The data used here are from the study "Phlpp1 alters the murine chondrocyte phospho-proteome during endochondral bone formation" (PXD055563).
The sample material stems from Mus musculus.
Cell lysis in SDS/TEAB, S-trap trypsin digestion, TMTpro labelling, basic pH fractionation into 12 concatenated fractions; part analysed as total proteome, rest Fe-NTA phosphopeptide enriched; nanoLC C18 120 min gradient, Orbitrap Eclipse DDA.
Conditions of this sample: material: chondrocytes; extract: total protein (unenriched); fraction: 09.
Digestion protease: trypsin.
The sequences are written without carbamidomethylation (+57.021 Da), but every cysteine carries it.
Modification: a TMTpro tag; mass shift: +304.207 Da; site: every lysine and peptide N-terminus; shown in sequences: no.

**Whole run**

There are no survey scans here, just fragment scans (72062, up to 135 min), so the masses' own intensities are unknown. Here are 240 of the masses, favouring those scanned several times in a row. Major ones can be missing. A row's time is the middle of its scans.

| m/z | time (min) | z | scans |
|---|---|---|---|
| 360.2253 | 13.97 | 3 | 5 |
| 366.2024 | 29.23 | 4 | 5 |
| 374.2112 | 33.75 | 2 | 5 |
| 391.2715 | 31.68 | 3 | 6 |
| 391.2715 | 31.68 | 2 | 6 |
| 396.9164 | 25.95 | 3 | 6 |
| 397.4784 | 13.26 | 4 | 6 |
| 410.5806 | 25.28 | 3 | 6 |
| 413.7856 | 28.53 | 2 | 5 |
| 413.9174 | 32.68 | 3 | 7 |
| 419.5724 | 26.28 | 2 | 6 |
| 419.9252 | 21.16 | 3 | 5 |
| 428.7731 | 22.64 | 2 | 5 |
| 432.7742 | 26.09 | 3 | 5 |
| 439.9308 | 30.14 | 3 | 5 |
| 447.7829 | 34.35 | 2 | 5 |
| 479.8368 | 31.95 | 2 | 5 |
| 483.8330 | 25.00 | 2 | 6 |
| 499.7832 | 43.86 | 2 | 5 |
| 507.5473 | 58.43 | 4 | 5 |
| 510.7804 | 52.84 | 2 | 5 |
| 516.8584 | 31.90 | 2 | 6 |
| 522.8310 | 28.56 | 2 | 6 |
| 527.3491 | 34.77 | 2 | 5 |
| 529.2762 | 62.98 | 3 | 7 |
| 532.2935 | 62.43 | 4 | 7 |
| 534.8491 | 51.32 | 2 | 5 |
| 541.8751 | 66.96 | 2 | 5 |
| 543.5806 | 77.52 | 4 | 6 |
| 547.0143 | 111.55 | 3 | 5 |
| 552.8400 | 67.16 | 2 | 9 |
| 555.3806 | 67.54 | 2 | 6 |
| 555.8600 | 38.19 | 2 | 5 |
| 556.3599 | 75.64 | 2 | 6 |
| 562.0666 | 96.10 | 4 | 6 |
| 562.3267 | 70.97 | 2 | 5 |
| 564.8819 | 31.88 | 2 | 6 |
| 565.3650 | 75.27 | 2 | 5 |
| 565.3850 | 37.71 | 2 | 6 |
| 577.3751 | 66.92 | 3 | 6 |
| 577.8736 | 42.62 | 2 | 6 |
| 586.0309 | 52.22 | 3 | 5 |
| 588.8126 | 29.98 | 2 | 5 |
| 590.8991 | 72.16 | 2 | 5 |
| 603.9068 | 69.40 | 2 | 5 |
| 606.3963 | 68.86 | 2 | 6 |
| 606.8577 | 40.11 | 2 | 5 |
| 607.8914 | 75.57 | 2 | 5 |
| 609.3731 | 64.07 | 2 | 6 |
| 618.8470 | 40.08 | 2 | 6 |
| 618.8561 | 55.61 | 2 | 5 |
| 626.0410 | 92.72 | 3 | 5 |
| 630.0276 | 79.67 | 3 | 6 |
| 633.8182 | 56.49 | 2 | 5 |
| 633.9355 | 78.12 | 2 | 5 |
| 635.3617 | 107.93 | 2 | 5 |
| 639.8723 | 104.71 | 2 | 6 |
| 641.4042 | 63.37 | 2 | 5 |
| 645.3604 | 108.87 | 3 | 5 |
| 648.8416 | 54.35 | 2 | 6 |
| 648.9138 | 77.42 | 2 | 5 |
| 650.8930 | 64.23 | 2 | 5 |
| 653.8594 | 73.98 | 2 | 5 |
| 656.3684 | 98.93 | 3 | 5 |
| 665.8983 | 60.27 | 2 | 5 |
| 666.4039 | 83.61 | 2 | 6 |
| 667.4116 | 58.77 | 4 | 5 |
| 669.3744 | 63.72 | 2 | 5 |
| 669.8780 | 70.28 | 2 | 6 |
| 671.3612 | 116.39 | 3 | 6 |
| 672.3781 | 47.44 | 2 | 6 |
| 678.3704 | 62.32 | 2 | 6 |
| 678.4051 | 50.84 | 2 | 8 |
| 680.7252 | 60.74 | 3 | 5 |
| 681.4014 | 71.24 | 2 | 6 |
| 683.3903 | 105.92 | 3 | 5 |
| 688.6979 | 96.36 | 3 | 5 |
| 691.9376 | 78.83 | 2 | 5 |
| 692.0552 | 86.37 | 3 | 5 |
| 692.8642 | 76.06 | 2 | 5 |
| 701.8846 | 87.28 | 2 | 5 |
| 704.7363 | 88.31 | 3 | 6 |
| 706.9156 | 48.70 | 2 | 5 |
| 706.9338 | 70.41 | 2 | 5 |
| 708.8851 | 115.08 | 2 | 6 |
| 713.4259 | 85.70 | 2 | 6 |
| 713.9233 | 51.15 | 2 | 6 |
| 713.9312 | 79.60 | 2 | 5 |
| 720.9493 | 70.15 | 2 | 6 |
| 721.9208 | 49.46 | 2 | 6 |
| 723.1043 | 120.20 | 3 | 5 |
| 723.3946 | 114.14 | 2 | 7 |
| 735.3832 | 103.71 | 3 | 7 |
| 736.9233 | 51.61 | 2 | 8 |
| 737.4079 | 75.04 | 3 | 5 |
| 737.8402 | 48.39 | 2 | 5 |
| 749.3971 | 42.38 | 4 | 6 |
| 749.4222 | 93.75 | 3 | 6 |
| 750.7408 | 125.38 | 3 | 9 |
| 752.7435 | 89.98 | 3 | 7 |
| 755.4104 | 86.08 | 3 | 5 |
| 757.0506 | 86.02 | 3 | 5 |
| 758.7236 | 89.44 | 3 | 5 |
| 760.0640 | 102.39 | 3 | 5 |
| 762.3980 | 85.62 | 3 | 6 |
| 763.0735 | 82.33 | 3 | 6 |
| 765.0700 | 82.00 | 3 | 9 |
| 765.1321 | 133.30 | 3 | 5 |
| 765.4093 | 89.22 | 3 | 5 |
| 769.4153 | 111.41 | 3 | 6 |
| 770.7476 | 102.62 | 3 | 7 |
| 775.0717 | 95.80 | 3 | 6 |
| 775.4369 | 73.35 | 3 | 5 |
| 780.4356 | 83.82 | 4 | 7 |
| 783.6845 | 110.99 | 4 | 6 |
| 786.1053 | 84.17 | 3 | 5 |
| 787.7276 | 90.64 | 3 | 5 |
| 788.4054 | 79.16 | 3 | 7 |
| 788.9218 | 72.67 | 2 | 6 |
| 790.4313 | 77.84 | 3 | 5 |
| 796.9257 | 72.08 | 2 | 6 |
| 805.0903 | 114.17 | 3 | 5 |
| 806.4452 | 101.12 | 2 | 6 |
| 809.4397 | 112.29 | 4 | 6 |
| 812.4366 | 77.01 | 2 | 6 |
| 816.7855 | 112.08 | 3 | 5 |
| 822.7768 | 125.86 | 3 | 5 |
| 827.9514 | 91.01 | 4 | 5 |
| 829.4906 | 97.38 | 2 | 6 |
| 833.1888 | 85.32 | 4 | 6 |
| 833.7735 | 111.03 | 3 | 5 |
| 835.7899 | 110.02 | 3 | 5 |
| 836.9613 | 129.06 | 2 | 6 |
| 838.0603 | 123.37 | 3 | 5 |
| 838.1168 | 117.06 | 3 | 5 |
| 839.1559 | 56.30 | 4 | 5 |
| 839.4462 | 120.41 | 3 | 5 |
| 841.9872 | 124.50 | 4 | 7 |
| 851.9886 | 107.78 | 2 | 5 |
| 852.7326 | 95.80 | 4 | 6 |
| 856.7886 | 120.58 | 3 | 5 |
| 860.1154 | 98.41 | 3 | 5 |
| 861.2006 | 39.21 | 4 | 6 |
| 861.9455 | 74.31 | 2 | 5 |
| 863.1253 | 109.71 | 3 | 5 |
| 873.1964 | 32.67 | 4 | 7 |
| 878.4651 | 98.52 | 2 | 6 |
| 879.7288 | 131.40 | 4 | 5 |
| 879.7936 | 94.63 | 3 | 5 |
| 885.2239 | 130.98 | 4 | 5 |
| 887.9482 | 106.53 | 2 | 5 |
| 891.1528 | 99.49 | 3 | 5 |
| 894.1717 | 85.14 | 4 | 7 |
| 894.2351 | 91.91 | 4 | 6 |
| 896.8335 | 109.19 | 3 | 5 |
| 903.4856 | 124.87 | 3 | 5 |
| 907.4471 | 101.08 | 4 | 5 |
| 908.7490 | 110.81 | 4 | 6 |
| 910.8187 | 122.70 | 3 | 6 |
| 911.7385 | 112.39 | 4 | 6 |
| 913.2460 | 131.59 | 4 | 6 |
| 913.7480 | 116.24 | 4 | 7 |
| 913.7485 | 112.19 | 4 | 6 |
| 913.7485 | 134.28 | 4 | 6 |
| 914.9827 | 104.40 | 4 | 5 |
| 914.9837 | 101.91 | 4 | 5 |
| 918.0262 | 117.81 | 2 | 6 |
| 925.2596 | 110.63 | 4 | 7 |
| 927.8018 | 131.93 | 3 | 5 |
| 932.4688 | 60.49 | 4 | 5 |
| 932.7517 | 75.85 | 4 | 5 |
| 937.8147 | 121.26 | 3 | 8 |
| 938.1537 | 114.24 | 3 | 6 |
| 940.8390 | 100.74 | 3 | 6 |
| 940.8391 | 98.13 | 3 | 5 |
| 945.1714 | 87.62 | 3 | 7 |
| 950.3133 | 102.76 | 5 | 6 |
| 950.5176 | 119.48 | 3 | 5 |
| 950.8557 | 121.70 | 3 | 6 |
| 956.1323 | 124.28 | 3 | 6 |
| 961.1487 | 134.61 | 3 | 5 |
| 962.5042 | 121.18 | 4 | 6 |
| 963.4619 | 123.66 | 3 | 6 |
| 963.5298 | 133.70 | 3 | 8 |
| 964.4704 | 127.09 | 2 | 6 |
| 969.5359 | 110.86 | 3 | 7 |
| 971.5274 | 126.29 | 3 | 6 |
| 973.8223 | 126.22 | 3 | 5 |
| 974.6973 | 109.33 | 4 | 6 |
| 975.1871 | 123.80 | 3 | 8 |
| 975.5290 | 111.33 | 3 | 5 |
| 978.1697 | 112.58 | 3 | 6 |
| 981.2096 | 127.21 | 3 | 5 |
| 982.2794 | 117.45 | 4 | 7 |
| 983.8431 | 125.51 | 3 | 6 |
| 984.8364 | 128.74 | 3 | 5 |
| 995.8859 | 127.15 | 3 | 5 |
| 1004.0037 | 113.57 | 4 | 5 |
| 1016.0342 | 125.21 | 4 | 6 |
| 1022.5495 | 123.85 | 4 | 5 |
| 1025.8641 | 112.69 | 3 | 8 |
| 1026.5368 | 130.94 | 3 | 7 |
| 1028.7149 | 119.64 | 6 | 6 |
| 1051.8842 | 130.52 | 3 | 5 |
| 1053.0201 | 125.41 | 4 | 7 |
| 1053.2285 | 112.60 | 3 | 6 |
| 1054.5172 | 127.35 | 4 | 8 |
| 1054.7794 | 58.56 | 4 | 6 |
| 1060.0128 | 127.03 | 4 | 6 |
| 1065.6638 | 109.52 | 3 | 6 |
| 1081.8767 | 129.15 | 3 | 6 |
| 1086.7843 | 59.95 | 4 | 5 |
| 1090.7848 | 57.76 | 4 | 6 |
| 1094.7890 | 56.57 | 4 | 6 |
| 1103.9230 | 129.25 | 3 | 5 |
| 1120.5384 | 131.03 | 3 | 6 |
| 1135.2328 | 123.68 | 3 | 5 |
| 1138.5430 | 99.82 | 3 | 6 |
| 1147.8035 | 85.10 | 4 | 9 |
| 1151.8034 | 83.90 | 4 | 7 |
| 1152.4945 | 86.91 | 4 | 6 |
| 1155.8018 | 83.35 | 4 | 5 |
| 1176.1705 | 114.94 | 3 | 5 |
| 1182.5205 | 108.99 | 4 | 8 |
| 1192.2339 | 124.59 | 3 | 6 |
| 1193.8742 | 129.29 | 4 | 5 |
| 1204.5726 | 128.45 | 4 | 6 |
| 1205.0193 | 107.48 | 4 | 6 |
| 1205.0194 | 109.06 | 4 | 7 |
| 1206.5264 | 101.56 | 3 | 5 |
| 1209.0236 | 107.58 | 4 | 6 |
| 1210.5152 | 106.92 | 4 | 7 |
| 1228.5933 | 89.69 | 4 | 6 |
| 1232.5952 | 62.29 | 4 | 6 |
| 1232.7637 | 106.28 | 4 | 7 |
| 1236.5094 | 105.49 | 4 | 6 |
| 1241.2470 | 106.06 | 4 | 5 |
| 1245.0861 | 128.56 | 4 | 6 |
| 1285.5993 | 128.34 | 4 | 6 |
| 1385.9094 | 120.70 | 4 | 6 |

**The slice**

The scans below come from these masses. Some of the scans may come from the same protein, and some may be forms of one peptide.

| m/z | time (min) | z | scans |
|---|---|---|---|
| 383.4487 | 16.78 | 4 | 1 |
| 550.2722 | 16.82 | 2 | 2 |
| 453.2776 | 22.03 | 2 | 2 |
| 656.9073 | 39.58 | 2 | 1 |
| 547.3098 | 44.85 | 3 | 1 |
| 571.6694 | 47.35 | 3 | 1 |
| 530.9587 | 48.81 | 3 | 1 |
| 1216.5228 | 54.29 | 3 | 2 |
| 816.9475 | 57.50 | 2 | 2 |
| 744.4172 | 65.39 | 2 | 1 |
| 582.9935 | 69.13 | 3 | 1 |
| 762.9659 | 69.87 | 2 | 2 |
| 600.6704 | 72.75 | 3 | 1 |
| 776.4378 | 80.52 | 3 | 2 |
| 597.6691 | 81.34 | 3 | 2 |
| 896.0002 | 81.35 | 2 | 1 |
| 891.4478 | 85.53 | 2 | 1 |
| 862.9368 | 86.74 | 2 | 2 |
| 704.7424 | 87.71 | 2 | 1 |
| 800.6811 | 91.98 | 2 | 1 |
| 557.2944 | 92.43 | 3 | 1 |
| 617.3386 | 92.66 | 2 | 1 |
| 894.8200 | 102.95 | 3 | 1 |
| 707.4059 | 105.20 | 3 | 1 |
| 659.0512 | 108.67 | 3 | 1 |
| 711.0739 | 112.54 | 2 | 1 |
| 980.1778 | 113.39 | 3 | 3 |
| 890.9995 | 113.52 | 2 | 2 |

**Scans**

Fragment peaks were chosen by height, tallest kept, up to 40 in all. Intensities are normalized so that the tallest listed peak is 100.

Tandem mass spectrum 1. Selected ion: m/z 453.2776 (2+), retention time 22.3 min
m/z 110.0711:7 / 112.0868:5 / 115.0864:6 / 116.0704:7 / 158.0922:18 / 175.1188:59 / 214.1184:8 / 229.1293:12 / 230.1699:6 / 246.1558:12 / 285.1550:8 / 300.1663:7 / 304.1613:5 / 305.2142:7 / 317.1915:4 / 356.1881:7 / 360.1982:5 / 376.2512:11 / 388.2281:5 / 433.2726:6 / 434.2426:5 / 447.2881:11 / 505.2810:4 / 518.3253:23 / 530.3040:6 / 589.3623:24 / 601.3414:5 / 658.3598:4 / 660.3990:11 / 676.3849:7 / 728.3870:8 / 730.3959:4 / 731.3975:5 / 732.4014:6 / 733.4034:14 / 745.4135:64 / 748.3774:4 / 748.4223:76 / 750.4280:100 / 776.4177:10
Possible peptides:
1. AAAAAAR (0.99)
From: Dystonin (Dst, S4R1P5) (or a close relative)
Matched peaks:
- y1, 175.1188
- b4, 589.3623
- b3, 518.3253
- y1-NH3, 158.0922
- y2-NH3, 229.1293
- y2, 246.1558
- b1, 376.2512
- b5, 660.3990
- b2, 447.2881
- internal-AAA, 214.1184
- internal-AAAA, 285.1550
- tag ion, 305.2142
- y3-NH3, 300.1663
- y6, 530.3040
- immonium R-NH3, 112.0868
- y4, 388.2281
- y3, 317.1915

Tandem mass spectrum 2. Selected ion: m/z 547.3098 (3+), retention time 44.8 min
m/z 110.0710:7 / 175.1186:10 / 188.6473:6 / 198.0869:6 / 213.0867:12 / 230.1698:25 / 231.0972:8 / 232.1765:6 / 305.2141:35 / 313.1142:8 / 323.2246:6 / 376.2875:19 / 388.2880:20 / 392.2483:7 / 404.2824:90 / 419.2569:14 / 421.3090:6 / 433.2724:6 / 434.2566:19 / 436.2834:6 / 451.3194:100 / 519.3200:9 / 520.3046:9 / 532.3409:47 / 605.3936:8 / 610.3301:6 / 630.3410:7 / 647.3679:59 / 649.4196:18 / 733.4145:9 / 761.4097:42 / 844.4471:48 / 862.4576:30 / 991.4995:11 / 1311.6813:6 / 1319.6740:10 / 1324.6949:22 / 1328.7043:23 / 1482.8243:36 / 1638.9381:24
Possible peptides:
1. VQDNTETPK (0.99)
From: Rab proteins geranylgeranyltransferase component A 1 (Chm, Q9QXG2)
Matched peaks:
- y1, 451.3194
- b1, 404.2824
- b3, 647.3679
- b5-H2O, 844.4471
- b2, 532.3409
- b4, 761.4097
- tag ion, 305.2141
- b5, 862.4576
- a1, 376.2875
- y3, 649.4196
- internal-TE-H2O, 213.0867
- b6, 991.4995
- a4, 733.4145
- internal-TE, 231.0972
- b3-NH3, 630.3410

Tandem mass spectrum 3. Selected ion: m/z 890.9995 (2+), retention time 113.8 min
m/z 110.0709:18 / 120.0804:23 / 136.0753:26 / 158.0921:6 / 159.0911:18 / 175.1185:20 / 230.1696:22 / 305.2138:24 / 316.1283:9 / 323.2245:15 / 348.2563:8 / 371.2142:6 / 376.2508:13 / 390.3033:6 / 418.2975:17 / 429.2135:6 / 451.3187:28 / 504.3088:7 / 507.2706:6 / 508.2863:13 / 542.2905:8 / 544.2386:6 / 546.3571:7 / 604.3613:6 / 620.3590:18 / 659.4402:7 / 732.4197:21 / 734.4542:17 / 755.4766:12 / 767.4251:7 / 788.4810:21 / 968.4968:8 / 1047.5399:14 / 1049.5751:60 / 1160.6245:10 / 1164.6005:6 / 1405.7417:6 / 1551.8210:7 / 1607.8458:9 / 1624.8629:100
Possible peptides:
1. AQLDWELIYIGR (0.99)
From: Procollagen galactosyltransferase 2 (Colgalt2, Q6NVG7)
Matched peaks:
- y8, 1049.5751
- immonium Y, 136.0753
- tag ion, 305.2138
- b4, 732.4197
- y1, 175.1185
- immonium W, 159.0911
- y6, 734.4542
- b6, 1047.5399
- y4, 508.2863
- b1, 376.2508
- b7, 1160.6245
- a1, 348.2563
- b2, 504.3088
- internal-WEL, 429.2135
- y9, 1164.6005
- y1-NH3, 158.0921
- internal-LDWE, 544.2386
- y11, 1405.7417

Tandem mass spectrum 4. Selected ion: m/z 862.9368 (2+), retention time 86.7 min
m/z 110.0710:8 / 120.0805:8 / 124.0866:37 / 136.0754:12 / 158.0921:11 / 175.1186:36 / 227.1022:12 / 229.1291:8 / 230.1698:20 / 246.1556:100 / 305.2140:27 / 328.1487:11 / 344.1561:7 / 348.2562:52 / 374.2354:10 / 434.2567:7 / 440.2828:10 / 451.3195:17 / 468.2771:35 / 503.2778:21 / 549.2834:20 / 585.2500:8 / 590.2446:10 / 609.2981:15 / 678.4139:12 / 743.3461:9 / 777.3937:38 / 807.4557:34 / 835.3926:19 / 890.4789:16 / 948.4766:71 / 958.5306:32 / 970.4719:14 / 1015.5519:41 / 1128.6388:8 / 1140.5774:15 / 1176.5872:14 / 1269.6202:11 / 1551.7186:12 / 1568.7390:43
Possible peptides:
1. EDIDLPETFDAR (0.99)
From: Cathepsin B (Ctsb, P10605)
Matched peaks:
- y2, 246.1556
- y8, 948.4766
- b4, 777.3937
- y1, 175.1186
- tag ion, 305.2140
- b2, 549.2834
- y7, 835.3926
- b5, 890.4789
- y5, 609.2981
- y10, 1176.5872
- internal-PE, 227.1022
- internal-PET, 328.1487
- y1-NH3, 158.0921
- internal-PETFD, 590.2446
- immonium F, 120.0805
- y2-NH3, 229.1291
- y3-NH3, 344.1561
- b1, 434.2567

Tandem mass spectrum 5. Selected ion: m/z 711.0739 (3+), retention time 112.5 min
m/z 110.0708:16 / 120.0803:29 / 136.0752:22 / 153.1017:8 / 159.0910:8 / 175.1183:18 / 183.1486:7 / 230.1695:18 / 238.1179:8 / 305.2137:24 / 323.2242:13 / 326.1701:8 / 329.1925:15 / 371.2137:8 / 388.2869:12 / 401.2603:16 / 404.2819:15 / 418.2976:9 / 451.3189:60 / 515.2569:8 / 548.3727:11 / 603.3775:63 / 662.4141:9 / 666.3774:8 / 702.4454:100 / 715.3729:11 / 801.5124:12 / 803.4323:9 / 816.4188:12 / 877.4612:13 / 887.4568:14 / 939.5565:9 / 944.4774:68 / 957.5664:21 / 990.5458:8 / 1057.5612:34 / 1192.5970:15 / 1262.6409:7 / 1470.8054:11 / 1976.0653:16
Possible peptides:
1. VAGAVVSSVLGATSIGEGPR (0.99)
From: Ral guanine nucleotide dissociation stimulator-like 2 (Rgl2, Q61193)
Matched peaks:
- b5, 702.4454
- y10, 944.4774
- b4, 603.3775
- y11, 1057.5612
- tag ion, 305.2137
- b8-H2O, 957.5664
- y1, 175.1183
- y3, 329.1925
- b1, 404.2819
- y9, 887.4568
- y8, 816.4188
- b6, 801.5124
- y7, 715.3729
- y5, 515.2569

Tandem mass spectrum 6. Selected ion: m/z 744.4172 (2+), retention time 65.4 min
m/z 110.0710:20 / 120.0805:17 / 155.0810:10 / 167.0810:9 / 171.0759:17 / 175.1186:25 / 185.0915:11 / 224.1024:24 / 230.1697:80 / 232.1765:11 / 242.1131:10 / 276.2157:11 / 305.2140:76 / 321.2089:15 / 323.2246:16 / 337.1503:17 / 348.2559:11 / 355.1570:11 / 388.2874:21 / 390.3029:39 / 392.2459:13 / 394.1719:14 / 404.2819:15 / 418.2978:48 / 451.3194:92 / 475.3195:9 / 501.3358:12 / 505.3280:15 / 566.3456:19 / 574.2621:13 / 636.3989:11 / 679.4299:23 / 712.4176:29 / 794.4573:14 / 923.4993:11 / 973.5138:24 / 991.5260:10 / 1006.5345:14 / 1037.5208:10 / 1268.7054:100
Possible peptides:
1. LM[Oxidation]EDIDK (0.99)
From: Procollagen galactosyltransferase 2 (Colgalt2, Q6NVG7)
Matched peaks:
- y1, 451.3194
- tag ion, 305.2140
- b1, 418.2978
- a1, 390.3029
- precursor-CH4SO++, 712.4176
- b6-CH4SO, 973.5138
- y3, 679.4299
- y2, 566.3456
- y4, 794.4573
- y6-CH4SO, 1006.5345
- b2-CH4SO, 501.3358
- y5, 923.4993
- b6, 1037.5208

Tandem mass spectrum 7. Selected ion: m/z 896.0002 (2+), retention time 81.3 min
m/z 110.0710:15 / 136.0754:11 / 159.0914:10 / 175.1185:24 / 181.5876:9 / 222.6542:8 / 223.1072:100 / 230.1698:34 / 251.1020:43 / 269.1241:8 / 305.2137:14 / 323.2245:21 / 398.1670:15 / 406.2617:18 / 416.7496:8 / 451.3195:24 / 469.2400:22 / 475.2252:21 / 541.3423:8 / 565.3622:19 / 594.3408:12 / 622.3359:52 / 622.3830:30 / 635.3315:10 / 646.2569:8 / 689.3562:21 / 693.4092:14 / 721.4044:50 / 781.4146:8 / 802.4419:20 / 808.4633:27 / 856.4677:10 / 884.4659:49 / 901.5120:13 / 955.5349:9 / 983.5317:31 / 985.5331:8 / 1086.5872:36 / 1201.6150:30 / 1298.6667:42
Possible peptides:
1. TSEVYVWGGGK (0.99)
From: Serine/threonine-protein kinase Nek9 (Nek9, Q8K1R7)
Matched peaks:
- b3, 622.3359
- b4, 721.4044
- b5, 884.4659
- b6, 983.5317
- y4, 622.3830
- y5, 808.4633
- y1, 451.3195
- y3, 565.3622
- b1, 406.2617
- tag ion, 305.2137
- a4, 693.4092
- a3, 594.3408
- immonium Y, 136.0754
- a5, 856.4677
- immonium W, 159.0914
- a6, 955.5349

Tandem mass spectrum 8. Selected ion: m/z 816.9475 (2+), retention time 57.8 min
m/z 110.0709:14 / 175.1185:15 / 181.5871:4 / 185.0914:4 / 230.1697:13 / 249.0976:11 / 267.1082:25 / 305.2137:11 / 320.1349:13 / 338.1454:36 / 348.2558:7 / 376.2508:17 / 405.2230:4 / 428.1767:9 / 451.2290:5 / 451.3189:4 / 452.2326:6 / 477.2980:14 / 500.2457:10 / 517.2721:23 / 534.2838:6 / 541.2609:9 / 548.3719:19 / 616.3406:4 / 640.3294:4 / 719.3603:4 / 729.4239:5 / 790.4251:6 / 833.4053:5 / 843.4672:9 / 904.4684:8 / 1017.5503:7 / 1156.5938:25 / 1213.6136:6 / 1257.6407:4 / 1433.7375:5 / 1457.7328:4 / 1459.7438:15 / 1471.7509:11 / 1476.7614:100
Possible peptides:
1. ATPSENLVPSSAR (0.99)
From: Cleavage and polyadenylation specificity factor subunit 7 (Cpsf7, Q8BTV2)
Matched peaks:
- y11, 1156.5938
- y5, 517.2721
- b1, 376.2508
- y1, 175.1185
- b2, 477.2980
- tag ion, 305.2137
- y5-NH3, 500.2457
- internal-PSENL, 541.2609
- internal-PSEN, 428.1767
- y8, 843.4672
- b6, 904.4684
- a1, 348.2558
- b7, 1017.5503
- b5, 790.4251
- y7, 729.4239
- y6, 616.3406
- y12, 1257.6407
- internal-PSENLV, 640.3294

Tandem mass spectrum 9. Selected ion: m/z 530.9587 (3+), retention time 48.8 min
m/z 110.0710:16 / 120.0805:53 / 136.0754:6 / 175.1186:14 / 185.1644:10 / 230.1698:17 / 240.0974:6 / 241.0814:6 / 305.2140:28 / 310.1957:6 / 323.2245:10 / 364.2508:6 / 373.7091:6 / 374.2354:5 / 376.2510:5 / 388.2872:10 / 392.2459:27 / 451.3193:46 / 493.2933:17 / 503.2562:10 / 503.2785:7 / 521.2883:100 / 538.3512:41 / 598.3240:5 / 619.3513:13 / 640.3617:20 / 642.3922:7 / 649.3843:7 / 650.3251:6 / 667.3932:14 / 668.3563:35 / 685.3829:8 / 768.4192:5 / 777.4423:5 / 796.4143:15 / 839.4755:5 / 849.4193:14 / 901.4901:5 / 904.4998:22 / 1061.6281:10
Possible peptides:
1. SEFQQESK (0.99)
From: Protein FAM76B (Fam76b, Q80XP8)
Matched peaks:
- b2, 521.2883
- immonium F, 120.0805
- y1, 451.3193
- y2, 538.3512
- b3, 668.3563
- tag ion, 305.2140
- b1, 392.2459
- a3, 640.3617
- a2, 493.2933
- b4, 796.4143
- y3, 667.3932
- b2-H2O, 503.2785
- y3-H2O, 649.3843
- a1, 364.2508
- y4-H2O, 777.4423
- a4, 768.4192

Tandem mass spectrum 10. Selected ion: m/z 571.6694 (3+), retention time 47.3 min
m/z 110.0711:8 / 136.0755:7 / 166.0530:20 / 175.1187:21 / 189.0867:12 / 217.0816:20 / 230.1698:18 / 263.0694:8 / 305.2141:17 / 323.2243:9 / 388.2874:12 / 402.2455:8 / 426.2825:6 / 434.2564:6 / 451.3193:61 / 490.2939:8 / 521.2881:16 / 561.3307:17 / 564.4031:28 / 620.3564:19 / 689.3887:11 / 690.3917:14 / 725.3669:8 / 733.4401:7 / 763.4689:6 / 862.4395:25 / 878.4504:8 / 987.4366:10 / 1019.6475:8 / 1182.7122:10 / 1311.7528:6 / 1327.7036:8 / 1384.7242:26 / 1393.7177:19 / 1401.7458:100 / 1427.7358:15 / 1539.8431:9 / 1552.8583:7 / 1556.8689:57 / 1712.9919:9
Possible peptides:
1. NKPAYEINR (0.90)
From: Matrix Gla protein (Mgp, P19788)
Matched peaks:
- y7, 862.4395
- y1, 175.1187
- tag ion, 305.2141
- b5, 1182.7122
- precursor, 1712.9919
- b4, 1019.6475
- y3, 402.2455
- immonium Y, 136.0755
- b6, 1311.7528
- b2++, 426.2825

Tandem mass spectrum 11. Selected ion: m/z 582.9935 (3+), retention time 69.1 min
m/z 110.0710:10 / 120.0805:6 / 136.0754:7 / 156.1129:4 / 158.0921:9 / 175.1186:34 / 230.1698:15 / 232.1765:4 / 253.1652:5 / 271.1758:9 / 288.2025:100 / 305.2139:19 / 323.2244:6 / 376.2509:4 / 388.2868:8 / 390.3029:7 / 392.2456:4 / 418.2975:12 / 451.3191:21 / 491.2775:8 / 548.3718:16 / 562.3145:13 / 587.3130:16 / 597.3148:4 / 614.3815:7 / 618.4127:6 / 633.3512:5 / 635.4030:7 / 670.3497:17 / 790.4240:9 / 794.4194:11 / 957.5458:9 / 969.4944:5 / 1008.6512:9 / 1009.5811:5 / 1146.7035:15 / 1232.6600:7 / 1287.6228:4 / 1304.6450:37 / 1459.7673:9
Possible peptides:
1. GEALDTLRPSDLR (0.99)
From: Chondroadherin-like protein (Chadl, E9Q7T7)
Matched peaks:
- y2, 288.2025
- y1, 175.1186
- tag ion, 305.2139
- y5, 587.3130
- b3, 562.3145
- y8, 957.5458
- y2-NH3, 271.1758
- b5, 790.4240
- y1-NH3, 158.0921
- b11, 1459.7673
- b2, 491.2775

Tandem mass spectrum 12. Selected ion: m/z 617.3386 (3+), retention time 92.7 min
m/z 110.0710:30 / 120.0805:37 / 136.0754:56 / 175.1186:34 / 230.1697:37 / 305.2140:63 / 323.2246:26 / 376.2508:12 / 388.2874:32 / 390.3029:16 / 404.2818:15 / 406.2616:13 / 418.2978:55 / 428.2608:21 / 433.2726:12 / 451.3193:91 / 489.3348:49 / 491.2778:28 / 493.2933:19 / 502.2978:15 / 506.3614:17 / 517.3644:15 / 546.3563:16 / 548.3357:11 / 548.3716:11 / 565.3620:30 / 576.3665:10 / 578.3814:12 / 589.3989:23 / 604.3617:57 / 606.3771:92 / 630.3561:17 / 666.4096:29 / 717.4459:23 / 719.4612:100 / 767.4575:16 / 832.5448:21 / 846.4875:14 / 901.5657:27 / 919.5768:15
Possible peptides:
1. GELIEM[Oxidation]NLQIVDR (0.99)
From: Ribosome quality control complex subunit NEMF (Nemf, Q8CCP0)
Matched peaks:
- tag ion, 305.2140
- b3, 604.3617
- y1, 175.1186
- b2, 491.2778
- b4, 717.4459
- y5, 630.3561
- y4, 502.2978
- b5, 846.4875
- a3, 576.3665

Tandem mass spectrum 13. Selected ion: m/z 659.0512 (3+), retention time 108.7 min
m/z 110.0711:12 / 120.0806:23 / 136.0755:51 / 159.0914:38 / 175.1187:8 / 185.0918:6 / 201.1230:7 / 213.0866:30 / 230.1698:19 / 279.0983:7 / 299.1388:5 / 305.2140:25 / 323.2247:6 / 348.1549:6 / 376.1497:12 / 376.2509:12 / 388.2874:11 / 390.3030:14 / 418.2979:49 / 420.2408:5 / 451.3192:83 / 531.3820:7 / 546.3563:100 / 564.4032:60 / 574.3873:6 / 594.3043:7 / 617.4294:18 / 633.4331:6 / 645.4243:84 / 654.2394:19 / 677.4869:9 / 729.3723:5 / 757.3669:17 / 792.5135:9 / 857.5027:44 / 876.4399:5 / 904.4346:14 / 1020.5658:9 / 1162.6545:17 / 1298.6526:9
Possible peptides:
1. IQVPDYYDIIK (0.99)
From: Bromodomain adjacent to zinc finger domain protein 1A (Baz1a, O88379)
Matched peaks:
- b2, 546.3563
- b3, 645.4243
- y1, 451.3192
- y2, 564.4032
- immonium Y, 136.0755
- b1, 418.2979
- b5, 857.5027
- internal-PD, 213.0866
- tag ion, 305.2140
- internal-PDYYD, 654.2394
- a3, 617.4294
- a1, 390.3030
- internal-PDY, 376.1497
- b6, 1020.5658
- y4, 792.5135
- y3, 677.4869
- b8, 1298.6526
- internal-DY, 279.0983
- internal-PD-CO, 185.0918

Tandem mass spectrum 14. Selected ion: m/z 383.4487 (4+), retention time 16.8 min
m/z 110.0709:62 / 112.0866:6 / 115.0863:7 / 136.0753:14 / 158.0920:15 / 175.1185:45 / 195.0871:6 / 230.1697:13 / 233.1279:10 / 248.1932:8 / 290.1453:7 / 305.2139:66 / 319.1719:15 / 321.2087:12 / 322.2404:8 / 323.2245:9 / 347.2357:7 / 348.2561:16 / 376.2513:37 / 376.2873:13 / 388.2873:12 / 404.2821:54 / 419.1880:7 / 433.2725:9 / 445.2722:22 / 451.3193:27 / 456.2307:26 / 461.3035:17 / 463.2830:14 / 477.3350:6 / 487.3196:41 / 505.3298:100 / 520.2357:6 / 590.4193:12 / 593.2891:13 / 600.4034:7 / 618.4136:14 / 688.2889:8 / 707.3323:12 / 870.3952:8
Possible peptides:
1. ASTPYNHHGSR (0.99)
From: Cleavage and polyadenylation specificity factor subunit 7 (Cpsf7, Q8BTV2)
Matched peaks:
- tag ion, 305.2139
- immonium H, 110.0709
- y1, 175.1185
- b1, 376.2513
- y4, 456.2307
- b2-H2O, 445.2722
- a1, 348.2561
- y3, 319.1719
- y1-NH3, 158.0920
- b2, 463.2830
- immonium Y, 136.0753
- y5, 593.2891
- y6, 707.3323
- y7, 870.3952
- immonium R-NH3, 112.0866

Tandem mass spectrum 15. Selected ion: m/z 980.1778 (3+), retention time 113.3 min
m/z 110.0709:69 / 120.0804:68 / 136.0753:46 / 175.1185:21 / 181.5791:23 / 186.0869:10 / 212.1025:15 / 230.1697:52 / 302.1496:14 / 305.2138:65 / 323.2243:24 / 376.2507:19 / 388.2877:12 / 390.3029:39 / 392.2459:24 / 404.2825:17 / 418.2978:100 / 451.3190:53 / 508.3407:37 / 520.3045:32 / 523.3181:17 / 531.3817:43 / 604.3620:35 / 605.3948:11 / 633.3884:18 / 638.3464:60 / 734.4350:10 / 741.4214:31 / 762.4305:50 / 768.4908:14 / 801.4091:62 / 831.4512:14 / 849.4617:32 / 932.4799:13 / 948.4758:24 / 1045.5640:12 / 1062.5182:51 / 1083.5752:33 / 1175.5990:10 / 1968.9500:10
Possible peptides:
1. AFDYFNLAANAGNSHAMAFLGK (0.99)
From: Protein sel-1 homolog 1 (Sel1l, Q9Z2G6)
Matched peaks:
- immonium H, 110.0709
- immonium F, 120.0804
- tag ion, 305.2138
- b4, 801.4091
- b3, 638.3464
- y1, 451.3190
- b6, 1062.5182
- immonium Y, 136.0753
- y2, 508.3407
- b5, 948.4758
- b1, 376.2507
- b2, 523.3181
- y4, 768.4908
- b7, 1175.5990
- b16, 1968.9500
- internal-AN, 186.0869

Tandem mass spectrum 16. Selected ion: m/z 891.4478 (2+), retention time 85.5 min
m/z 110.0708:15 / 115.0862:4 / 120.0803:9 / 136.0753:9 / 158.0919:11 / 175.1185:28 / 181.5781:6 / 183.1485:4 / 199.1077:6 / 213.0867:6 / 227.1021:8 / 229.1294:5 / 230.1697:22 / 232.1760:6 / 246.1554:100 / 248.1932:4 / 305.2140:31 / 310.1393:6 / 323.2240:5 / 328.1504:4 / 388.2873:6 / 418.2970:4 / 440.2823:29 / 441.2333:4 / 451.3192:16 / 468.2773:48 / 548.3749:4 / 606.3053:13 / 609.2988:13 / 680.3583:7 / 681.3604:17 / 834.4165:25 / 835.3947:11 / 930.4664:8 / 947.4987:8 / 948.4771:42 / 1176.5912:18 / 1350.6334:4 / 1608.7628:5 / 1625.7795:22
Relative to scan 4, this peptide measures about 57.02 Da heavier. Recurring here: that scan's y1, y2, y5, y7, y8 and y10. Moved by the same mass: scan 4's b2 to 606.3053 (b3 here), b4 to 834.4165 (b5 here), b5 to 947.4987 (b6 here).
Possible peptides:
1. GEDIDLPETFDAR (0.99)
From: Cathepsin B (Ctsb, P10605)
Matched peaks:
- y2, 246.1554
- y8, 948.4771
- tag ion, 305.2140
- y1, 175.1185
- b5, 834.4165
- y10, 1176.5912
- b3, 606.3053
- y5, 609.2988
- y7, 835.3947
- y1-NH3, 158.0919
- immonium F, 120.0803
- internal-PE, 227.1021
- y8-H2O, 930.4664
- b6, 947.4987
- internal-PET-H2O, 310.1393
- internal-PE-CO, 199.1077
- y2-NH3, 229.1294
- internal-PET, 328.1504
- internal-LPET, 441.2333

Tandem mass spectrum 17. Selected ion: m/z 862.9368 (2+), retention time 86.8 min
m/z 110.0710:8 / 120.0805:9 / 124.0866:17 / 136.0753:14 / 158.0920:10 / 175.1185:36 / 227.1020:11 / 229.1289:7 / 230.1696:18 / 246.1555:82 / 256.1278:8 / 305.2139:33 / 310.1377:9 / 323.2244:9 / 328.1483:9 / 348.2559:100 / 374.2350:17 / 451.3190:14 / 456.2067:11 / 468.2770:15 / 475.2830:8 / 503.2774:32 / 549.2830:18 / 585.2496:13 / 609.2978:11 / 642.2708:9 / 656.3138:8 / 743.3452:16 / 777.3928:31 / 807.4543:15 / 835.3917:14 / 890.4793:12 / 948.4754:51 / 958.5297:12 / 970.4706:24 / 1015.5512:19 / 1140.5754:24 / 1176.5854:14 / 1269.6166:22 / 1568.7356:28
The same precursor as scan 4 and at about the same time. Shared peaks include that scan's b4, b5, y1, y2, y5, y7, y8 and y10.
Possible peptides:
1. EDIDLPETFDAR (0.99)
From: Cathepsin B (Ctsb, P10605)
Matched peaks:
- y2, 246.1555
- y8, 948.4754
- y1, 175.1185
- tag ion, 305.2139
- b4, 777.3928
- b2, 549.2830
- y7, 835.3917
- y10, 1176.5854
- b5, 890.4793
- y5, 609.2978
- y1-NH3, 158.0920
- immonium F, 120.0805
- internal-PET-H2O, 310.1377
- internal-PET, 328.1483
- y2-NH3, 229.1289

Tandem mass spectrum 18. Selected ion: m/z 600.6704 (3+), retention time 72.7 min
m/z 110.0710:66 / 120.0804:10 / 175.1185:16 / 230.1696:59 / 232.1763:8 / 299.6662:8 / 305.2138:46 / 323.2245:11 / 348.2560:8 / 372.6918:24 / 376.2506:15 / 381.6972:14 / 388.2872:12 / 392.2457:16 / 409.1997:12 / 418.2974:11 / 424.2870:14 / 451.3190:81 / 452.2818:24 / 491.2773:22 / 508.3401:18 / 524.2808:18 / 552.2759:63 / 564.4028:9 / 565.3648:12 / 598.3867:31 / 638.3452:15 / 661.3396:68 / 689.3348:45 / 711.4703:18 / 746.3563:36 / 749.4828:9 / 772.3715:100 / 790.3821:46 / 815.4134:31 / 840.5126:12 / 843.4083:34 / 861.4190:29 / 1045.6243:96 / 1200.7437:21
Possible peptides:
1. SCHTAVELFK (0.99)
From: Protein sel-1 homolog 1 (Sel1l, Q9Z2G6)
Matched peaks:
- b4-H2O, 772.3715
- y1, 451.3190
- a3, 661.3396
- immonium H, 110.0710
- b2, 552.2759
- tag ion, 305.2138
- b4, 790.3821
- b3, 689.3348
- b5-H2O, 843.4083
- y2, 598.3867
- b5, 861.4190
- y3, 711.4703
- a2, 524.2808
- b1, 392.2457
- y4, 840.5126
- immonium F, 120.0804

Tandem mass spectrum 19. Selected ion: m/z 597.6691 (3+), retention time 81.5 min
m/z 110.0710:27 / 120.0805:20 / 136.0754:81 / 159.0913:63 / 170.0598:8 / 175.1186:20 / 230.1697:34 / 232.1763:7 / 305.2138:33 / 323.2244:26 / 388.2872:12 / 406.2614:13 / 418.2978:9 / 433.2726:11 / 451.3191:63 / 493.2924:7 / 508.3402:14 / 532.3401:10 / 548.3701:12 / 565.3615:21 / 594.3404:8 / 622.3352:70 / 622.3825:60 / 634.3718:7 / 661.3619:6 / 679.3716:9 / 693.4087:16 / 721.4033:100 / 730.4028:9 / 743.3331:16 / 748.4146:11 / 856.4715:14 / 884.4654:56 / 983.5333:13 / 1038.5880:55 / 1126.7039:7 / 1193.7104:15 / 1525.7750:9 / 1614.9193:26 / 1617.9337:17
Same neutral mass as scan 7, at another charge and at about the same time. Recurring here: that scan's b1, b3, b4, b5, b6, y1, y3 and y4.
Possible peptides:
1. TSEVYVWGGGK (0.99)
From: Serine/threonine-protein kinase Nek9 (Nek9, Q8K1R7)
Matched peaks:
- b4, 721.4033
- immonium Y, 136.0754
- b3, 622.3352
- y1, 451.3191
- immonium W, 159.0913
- y4, 622.3825
- b5, 884.4654
- tag ion, 305.2138
- y3, 565.3615
- a4, 693.4087
- a5, 856.4715
- y2, 508.3402
- b6, 983.5333
- b1, 406.2614
- a3, 594.3404
- b2, 493.2924

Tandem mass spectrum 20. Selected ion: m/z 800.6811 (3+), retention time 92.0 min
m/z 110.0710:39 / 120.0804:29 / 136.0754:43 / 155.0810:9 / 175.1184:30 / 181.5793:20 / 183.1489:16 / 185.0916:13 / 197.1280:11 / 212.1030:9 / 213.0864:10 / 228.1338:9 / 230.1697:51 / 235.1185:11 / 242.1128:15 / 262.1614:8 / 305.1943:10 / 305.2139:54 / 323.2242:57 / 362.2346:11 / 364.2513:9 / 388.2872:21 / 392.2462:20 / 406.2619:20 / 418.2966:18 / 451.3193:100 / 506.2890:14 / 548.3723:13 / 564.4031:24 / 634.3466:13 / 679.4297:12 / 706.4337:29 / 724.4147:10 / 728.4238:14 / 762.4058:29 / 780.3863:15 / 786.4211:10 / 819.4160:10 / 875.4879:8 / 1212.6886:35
Possible peptides: unknown

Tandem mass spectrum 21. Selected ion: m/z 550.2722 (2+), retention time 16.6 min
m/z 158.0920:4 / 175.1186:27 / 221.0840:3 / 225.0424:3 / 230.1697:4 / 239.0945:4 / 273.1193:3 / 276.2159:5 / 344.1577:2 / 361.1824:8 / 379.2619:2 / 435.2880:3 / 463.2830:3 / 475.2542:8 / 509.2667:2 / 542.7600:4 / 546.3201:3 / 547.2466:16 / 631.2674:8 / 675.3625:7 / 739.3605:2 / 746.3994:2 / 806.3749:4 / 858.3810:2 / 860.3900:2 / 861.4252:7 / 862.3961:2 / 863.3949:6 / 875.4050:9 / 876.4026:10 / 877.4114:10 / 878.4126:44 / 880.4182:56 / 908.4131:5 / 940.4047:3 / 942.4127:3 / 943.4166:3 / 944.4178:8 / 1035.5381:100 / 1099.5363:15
Possible peptides:
1. GTM[Oxidation]EADR (0.90)
From: Serine/threonine-protein kinase Nek9 (Nek9, Q8K1R7)
Matched peaks:
- y1, 175.1186
- precursor, 1099.5363
- y3, 361.1824
- b4-CH4SO, 675.3625
- b6-CH4SO, 861.4252
- y1-NH3, 158.0920
- y2-NH3, 273.1193
- b2, 463.2830
- b3-CH4SO, 546.3201
- a2, 435.2880
- b5-CH4SO, 746.3994
- y3-NH3, 344.1577
- b4, 739.3605

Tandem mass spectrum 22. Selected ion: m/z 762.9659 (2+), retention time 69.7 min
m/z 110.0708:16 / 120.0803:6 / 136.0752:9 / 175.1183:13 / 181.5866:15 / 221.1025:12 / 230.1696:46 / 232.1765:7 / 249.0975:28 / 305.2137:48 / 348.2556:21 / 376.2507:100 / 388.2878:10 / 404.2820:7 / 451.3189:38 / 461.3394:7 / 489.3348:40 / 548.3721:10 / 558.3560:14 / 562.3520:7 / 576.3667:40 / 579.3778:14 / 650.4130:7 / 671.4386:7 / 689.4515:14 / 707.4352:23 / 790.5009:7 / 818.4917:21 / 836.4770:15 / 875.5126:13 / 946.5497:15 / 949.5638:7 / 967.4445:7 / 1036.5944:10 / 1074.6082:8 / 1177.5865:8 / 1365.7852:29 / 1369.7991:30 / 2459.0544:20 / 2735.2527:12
Possible peptides:
1. AISLEGAQK (0.99)
From: Procollagen galactosyltransferase 2 (Colgalt2, Q6NVG7)
Matched peaks:
- b1, 376.2507
- tag ion, 305.2137
- b3, 576.3667
- b2, 489.3348
- y1, 451.3189
- y4, 707.4352
- b5, 818.4917
- a1, 348.2556
- y5, 836.4770
- b7, 946.5497
- y2, 579.3778
- b4, 689.4515
- b3-H2O, 558.3560
- b6, 875.5126
- a3, 548.3721
- y7, 1036.5944
- b8, 1074.6082
- y2-NH3, 562.3520
- a2, 461.3394
- y3, 650.4130
- a5, 790.5009
- y6, 949.5638
- b4-H2O, 671.4386

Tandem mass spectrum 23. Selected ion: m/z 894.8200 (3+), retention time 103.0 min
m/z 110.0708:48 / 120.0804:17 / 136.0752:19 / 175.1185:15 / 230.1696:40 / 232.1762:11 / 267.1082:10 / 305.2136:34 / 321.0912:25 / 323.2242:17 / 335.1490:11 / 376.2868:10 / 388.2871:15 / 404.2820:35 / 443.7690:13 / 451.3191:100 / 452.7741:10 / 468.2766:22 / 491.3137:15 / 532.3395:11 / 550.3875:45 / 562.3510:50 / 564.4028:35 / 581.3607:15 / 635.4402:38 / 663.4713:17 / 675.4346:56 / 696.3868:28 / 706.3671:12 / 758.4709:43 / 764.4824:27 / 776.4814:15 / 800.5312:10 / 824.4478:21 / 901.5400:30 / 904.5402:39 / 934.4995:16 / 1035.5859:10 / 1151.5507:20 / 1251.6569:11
Possible peptides:
1. VSALTQMESACVSIHEALK (0.99)
From: Transmembrane emp24 domain-containing protein 7 (Tmed7, D3YZZ5)
Matched peaks:
- y1, 451.3191
- b4, 675.4346
- b3, 562.3510
- immonium H, 110.0708
- b5-H2O, 758.4709
- b6, 904.5402
- y3, 635.4402
- b1, 404.2820
- y2, 564.4028
- tag ion, 305.2136
- y5, 901.5400
- y4, 764.4824
- b5, 776.4814
- b2, 491.3137
- b9, 1251.6569
- internal-HE, 267.1082
- a1, 376.2868
- b7, 1035.5859
Likely co-fragmented peptide: YLDQM[Oxidation]EDLYEDFHIVK [z=3] - y2 550.3875, b2 581.3607, y3 663.4713, b3 696.3868, y4 800.5312, b4 824.4478

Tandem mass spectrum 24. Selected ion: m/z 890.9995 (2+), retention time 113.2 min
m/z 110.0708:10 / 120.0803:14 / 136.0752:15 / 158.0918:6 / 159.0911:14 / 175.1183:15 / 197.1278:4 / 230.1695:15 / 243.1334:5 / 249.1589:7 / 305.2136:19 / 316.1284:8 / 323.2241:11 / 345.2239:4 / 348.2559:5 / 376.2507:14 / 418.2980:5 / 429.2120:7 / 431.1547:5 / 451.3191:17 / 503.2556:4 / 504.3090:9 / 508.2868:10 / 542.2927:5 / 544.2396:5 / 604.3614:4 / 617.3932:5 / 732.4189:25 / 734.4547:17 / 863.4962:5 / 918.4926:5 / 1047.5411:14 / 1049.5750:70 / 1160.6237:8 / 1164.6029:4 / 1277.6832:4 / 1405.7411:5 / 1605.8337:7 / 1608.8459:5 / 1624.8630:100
The same precursor as scan 3. The peaks in common include that scan's b6, b7, y1, y4, y6, y8, y9 and y11.
Possible peptides:
1. AQLDWELIYIGR (0.99)
From: Procollagen galactosyltransferase 2 (Colgalt2, Q6NVG7)
Matched peaks:
- y8, 1049.5750
- b4, 732.4189
- tag ion, 305.2136
- y6, 734.4547
- y1, 175.1183
- immonium Y, 136.0752
- b6, 1047.5411
- b1, 376.2507
- immonium W, 159.0911
- y4, 508.2868
- b2, 504.3090
- internal-WE, 316.1284
- b7, 1160.6237
- internal-WEL, 429.2120
- y1-NH3, 158.0918
- internal-EL, 243.1334
- internal-WELI, 542.2927
- internal-DWE, 431.1547
- a1, 348.2559
- b3, 617.3932
- b5, 918.4926
- internal-LDWE, 544.2396
- y11, 1405.7411
- y7, 863.4962
- y9, 1164.6029
- y3, 345.2239
- y10, 1277.6832

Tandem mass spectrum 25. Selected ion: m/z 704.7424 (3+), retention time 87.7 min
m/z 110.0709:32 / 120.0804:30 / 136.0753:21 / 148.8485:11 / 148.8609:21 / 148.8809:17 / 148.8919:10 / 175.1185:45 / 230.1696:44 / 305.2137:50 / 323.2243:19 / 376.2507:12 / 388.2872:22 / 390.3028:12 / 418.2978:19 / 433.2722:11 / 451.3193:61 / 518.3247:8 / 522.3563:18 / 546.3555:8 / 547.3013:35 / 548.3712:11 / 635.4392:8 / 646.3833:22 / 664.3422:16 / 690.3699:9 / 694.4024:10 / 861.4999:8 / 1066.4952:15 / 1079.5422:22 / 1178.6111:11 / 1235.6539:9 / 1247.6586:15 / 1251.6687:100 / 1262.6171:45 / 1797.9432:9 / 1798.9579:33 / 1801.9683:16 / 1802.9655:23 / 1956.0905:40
Possible peptides:
1. IKPVSWETGISMR (0.90)
From: Neuropilin-1 (Nrp1, P97333)
Matched peaks:
- tag ion, 305.2137
- y1, 175.1185
- y11, 1262.6171
- b1, 418.2978
- y6, 664.3422
- y9, 1066.4952
- a1, 390.3028

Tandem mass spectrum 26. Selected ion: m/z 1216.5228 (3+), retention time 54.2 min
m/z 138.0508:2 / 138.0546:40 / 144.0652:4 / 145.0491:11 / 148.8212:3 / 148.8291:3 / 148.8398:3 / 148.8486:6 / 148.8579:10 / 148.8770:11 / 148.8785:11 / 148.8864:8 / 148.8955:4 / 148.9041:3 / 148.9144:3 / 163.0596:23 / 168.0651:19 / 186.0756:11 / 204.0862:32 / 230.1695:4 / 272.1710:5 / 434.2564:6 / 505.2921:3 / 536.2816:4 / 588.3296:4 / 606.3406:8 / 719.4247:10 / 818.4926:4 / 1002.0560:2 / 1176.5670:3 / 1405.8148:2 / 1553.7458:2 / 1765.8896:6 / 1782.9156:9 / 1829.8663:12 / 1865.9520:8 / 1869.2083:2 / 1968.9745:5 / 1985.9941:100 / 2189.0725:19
Possible peptides:
1. EATIVGEN[Glycan:HexNAc2Hex9]ETYPR (0.90)
From: Protein sel-1 homolog 1 (Sel1l, Q9Z2G6)
Matched peaks:
- Y1, 1985.9941
- HexNAc fragment, 138.0546
- HexNAc, 204.0862
- Y2, 2189.0725
- HexNAc-2H2O, 168.0651
- HexNAc-H2O, 186.0756
- b4, 719.4247
- Y0, 1782.9156
- b3, 606.3406
- b1, 434.2564
- y2, 272.1710
- b5, 818.4926
- y4, 536.2816
- b3-H2O, 588.3296
- HexNAc fragment, 144.0652
- b2, 505.2921

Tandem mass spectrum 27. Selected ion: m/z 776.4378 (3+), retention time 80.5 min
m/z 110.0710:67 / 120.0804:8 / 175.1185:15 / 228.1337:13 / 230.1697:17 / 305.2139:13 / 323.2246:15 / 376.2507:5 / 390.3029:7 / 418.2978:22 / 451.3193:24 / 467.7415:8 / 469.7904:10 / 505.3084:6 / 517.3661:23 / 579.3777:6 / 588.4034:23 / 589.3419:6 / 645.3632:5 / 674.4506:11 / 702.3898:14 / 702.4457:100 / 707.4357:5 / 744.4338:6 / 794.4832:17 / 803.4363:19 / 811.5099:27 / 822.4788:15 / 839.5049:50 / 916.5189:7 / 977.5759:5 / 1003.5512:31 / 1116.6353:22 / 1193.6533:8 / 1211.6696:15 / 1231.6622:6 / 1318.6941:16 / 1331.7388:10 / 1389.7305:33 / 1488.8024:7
Possible peptides:
1. LVANHVASDISLTGGSVVQR (0.99)
From: Protein sel-1 homolog 1 (Sel1l, Q9Z2G6)
Matched peaks:
- b4, 702.4457
- immonium H, 110.0710
- b5, 839.5049
- y14, 1389.7305
- y10, 1003.5512
- a5, 811.5099
- b3, 588.4034
- b2, 517.3661
- b1, 418.2978
- y11, 1116.6353
- y8, 803.4363
- y13, 1318.6941
- y1, 175.1185
- b5-NH3, 822.4788
- b9, 1211.6696
- y7, 702.3898
- tag ion, 305.2139
- internal-VQ, 228.1337
- a4, 674.4506
- b6++, 469.7904
- b9-H2O, 1193.6533
- y9, 916.5189
- y15, 1488.8024
- a1, 390.3029
- b7++, 505.3084
- y12, 1231.6622
- y6, 645.3632

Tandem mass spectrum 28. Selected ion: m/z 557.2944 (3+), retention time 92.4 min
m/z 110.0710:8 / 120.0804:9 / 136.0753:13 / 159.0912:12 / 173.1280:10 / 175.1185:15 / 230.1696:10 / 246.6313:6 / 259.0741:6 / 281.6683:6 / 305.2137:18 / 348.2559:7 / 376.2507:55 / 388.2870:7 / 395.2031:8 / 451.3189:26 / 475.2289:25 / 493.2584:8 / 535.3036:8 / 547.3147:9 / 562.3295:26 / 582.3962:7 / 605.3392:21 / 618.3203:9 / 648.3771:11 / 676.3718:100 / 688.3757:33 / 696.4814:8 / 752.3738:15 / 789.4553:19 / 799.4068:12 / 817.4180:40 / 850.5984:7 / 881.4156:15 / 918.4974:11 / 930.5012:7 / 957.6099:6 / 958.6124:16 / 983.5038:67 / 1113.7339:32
Possible peptides:
1. AWNIEM[Oxidation]LPGYR (0.99)
From: Procollagen galactosyltransferase 2 (Colgalt2, Q6NVG7)
Matched peaks:
- b3, 676.3718
- b1, 376.2507
- y7-CH4SO, 817.4180
- y6-CH4SO, 688.3757
- b2, 562.3295
- y4-NH3, 475.2289
- y5, 605.3392
- b4, 789.4553
- tag ion, 305.2137
- y1, 175.1185
- y6, 752.3738
- y7, 881.4156
- immonium Y, 136.0753
- immonium W, 159.0912
- b5, 918.4974
- a3, 648.3771
- y3, 395.2031
- a1, 348.2559
- y8-CH4SO, 930.5012
- y4++, 246.6313

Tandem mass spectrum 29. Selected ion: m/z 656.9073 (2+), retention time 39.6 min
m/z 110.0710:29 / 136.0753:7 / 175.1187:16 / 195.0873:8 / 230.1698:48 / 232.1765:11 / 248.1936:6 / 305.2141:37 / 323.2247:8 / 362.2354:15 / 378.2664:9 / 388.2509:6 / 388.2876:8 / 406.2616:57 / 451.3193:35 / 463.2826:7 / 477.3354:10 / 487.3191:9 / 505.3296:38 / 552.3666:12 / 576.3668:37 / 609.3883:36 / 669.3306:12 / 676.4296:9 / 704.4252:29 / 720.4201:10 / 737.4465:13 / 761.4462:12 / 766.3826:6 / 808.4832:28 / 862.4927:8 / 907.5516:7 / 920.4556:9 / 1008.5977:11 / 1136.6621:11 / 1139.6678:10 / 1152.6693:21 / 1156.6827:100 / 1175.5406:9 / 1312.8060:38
Possible peptides:
1. TVAQGTK (0.99)
From: Frizzled-7 (Fzd7, Q61090) (or a close relative)
Matched peaks:
- b1, 406.2616
- b2, 505.3296
- precursor, 1312.8060
- b3, 576.3668
- tag ion, 305.2141
- y3, 609.3883
- y1, 451.3193
- b4, 704.4252
- y5, 808.4832
- y4, 737.4465
- b5, 761.4462
- y2, 552.3666
- a2, 477.3354
- y4-NH3, 720.4201
- a1, 378.2664
- b2-H2O, 487.3191
- a4, 676.4296
- b6, 862.4927
- y6, 907.5516

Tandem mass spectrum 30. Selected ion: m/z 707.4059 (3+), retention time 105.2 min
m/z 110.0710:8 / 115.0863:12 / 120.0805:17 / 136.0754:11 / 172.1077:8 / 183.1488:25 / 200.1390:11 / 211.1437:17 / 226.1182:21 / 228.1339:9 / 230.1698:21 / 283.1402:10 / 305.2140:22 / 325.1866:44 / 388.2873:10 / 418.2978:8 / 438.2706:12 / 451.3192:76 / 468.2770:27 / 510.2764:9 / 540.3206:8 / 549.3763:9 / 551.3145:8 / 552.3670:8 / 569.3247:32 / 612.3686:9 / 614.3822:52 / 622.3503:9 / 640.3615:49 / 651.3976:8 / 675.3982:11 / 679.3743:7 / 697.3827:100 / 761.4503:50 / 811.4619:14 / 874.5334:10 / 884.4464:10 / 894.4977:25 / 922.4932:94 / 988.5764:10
Possible peptides:
1. YTAGPQPLNIFYK (0.99)
From: Acetyl-coenzyme A transporter 1 (Slc33a1, Q99J27)
Matched peaks:
- b4, 697.3827
- b6, 922.4932
- y1, 451.3192
- y2, 614.3822
- y3, 761.4503
- b3, 640.3615
- internal-PLN, 325.1866
- b2, 569.3247
- b1, 468.2770
- internal-PL-CO, 183.1488
- a6, 894.4977
- tag ion, 305.2140
- internal-PQ, 226.1182
- immonium F, 120.0805
- internal-PL, 211.1437
- internal-PLNI, 438.2706
- immonium Y, 136.0754
- internal-LN-CO, 200.1390
- internal-GPQ, 283.1402
- y4, 874.5334
- y5, 988.5764
- a3, 612.3686
- b3-H2O, 622.3503
- internal-LN, 228.1339
- b2-H2O, 551.3145
- b4-H2O, 679.3743

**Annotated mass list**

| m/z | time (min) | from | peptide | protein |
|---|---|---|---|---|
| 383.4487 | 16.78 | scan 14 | ASTPYNHHGSR | Cpsf7 |
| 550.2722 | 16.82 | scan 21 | GTM[Oxidation]EADR | Nek9 |
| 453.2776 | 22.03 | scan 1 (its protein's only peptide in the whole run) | AAAAAAR | Dst (or a close relative) (rests on one peptide) |
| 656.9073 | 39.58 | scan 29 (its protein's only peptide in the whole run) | TVAQGTK | Fzd7 (or a close relative) (rests on one peptide) |
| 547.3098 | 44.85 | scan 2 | VQDNTETPK | Chm |
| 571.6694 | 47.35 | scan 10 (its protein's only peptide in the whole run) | NKPAYEINR | Mgp (rests on one peptide) |
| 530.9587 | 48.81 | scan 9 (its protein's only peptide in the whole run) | SEFQQESK | Fam76b (rests on one peptide) |
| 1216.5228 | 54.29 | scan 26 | EATIVGEN[Glycan:HexNAc2Hex9]ETYPR | Sel1l |
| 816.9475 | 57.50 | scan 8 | ATPSENLVPSSAR | Cpsf7 |
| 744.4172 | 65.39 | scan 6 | LM[Oxidation]EDIDK | Colgalt2 |
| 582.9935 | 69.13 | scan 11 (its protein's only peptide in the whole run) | GEALDTLRPSDLR | Chadl (rests on one peptide) |
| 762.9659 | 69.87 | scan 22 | AISLEGAQK | Colgalt2 |
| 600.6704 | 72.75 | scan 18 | SCHTAVELFK | Sel1l |
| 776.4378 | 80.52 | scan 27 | LVANHVASDISLTGGSVVQR | Sel1l |
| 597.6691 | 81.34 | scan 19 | TSEVYVWGGGK | Nek9 |
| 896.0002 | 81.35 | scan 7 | TSEVYVWGGGK | Nek9 |
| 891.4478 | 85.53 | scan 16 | GEDIDLPETFDAR | Ctsb |
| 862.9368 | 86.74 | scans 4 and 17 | EDIDLPETFDAR | Ctsb |
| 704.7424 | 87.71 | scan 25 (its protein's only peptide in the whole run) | IKPVSWETGISMR | Nrp1 (rests on one peptide) |
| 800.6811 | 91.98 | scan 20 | unassigned | - |
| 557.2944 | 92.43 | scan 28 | AWNIEM[Oxidation]LPGYR | Colgalt2 |
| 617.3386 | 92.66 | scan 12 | GELIEM[Oxidation]NLQIVDR | Nemf |
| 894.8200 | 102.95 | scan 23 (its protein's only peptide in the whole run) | VSALTQMESACVSIHEALK | Tmed7 (rests on one peptide) |
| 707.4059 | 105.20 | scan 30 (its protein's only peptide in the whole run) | YTAGPQPLNIFYK | Slc33a1 (rests on one peptide) |
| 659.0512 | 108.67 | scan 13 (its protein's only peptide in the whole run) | IQVPDYYDIIK | Baz1a (rests on one peptide) |
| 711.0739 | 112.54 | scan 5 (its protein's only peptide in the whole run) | VAGAVVSSVLGATSIGEGPR | Rgl2 (rests on one peptide) |
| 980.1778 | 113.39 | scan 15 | AFDYFNLAANAGNSHAMAFLGK | Sel1l |
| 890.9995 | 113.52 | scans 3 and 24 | AQLDWELIYIGR | Colgalt2 |

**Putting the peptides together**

- Scans 3, 6, 22, 24 and 28: 4 peptides of Procollagen galactosyltransferase 2 (Colgalt2, Q6NVG7). These scans cover residues 387-397, 451-469 and 500-508 of its 625 residues.
- Scans 4, 16 and 17: 2 peptides of Cathepsin B (Ctsb, P10605). These scans cover residues 75-87 of its 339 residues.
- Scans 7, 19 and 21: 2 peptides of Serine/threonine-protein kinase Nek9 (Nek9, Q8K1R7). These scans cover residues 346-356 and 787-793 of its 984 residues.
- Scans 8 and 14: 2 peptides of Cleavage and polyadenylation specificity factor subunit 7 (Cpsf7, Q8BTV2). These scans cover residues 202-214 and 313-323 of its 471 residues.
- Scans 15, 18, 26 and 27: 4 peptides of Protein sel-1 homolog 1 (Sel1l, Q9Z2G6). These scans cover residues 316-335, 393-414, 534-543 and 597-609 of its 790 residues.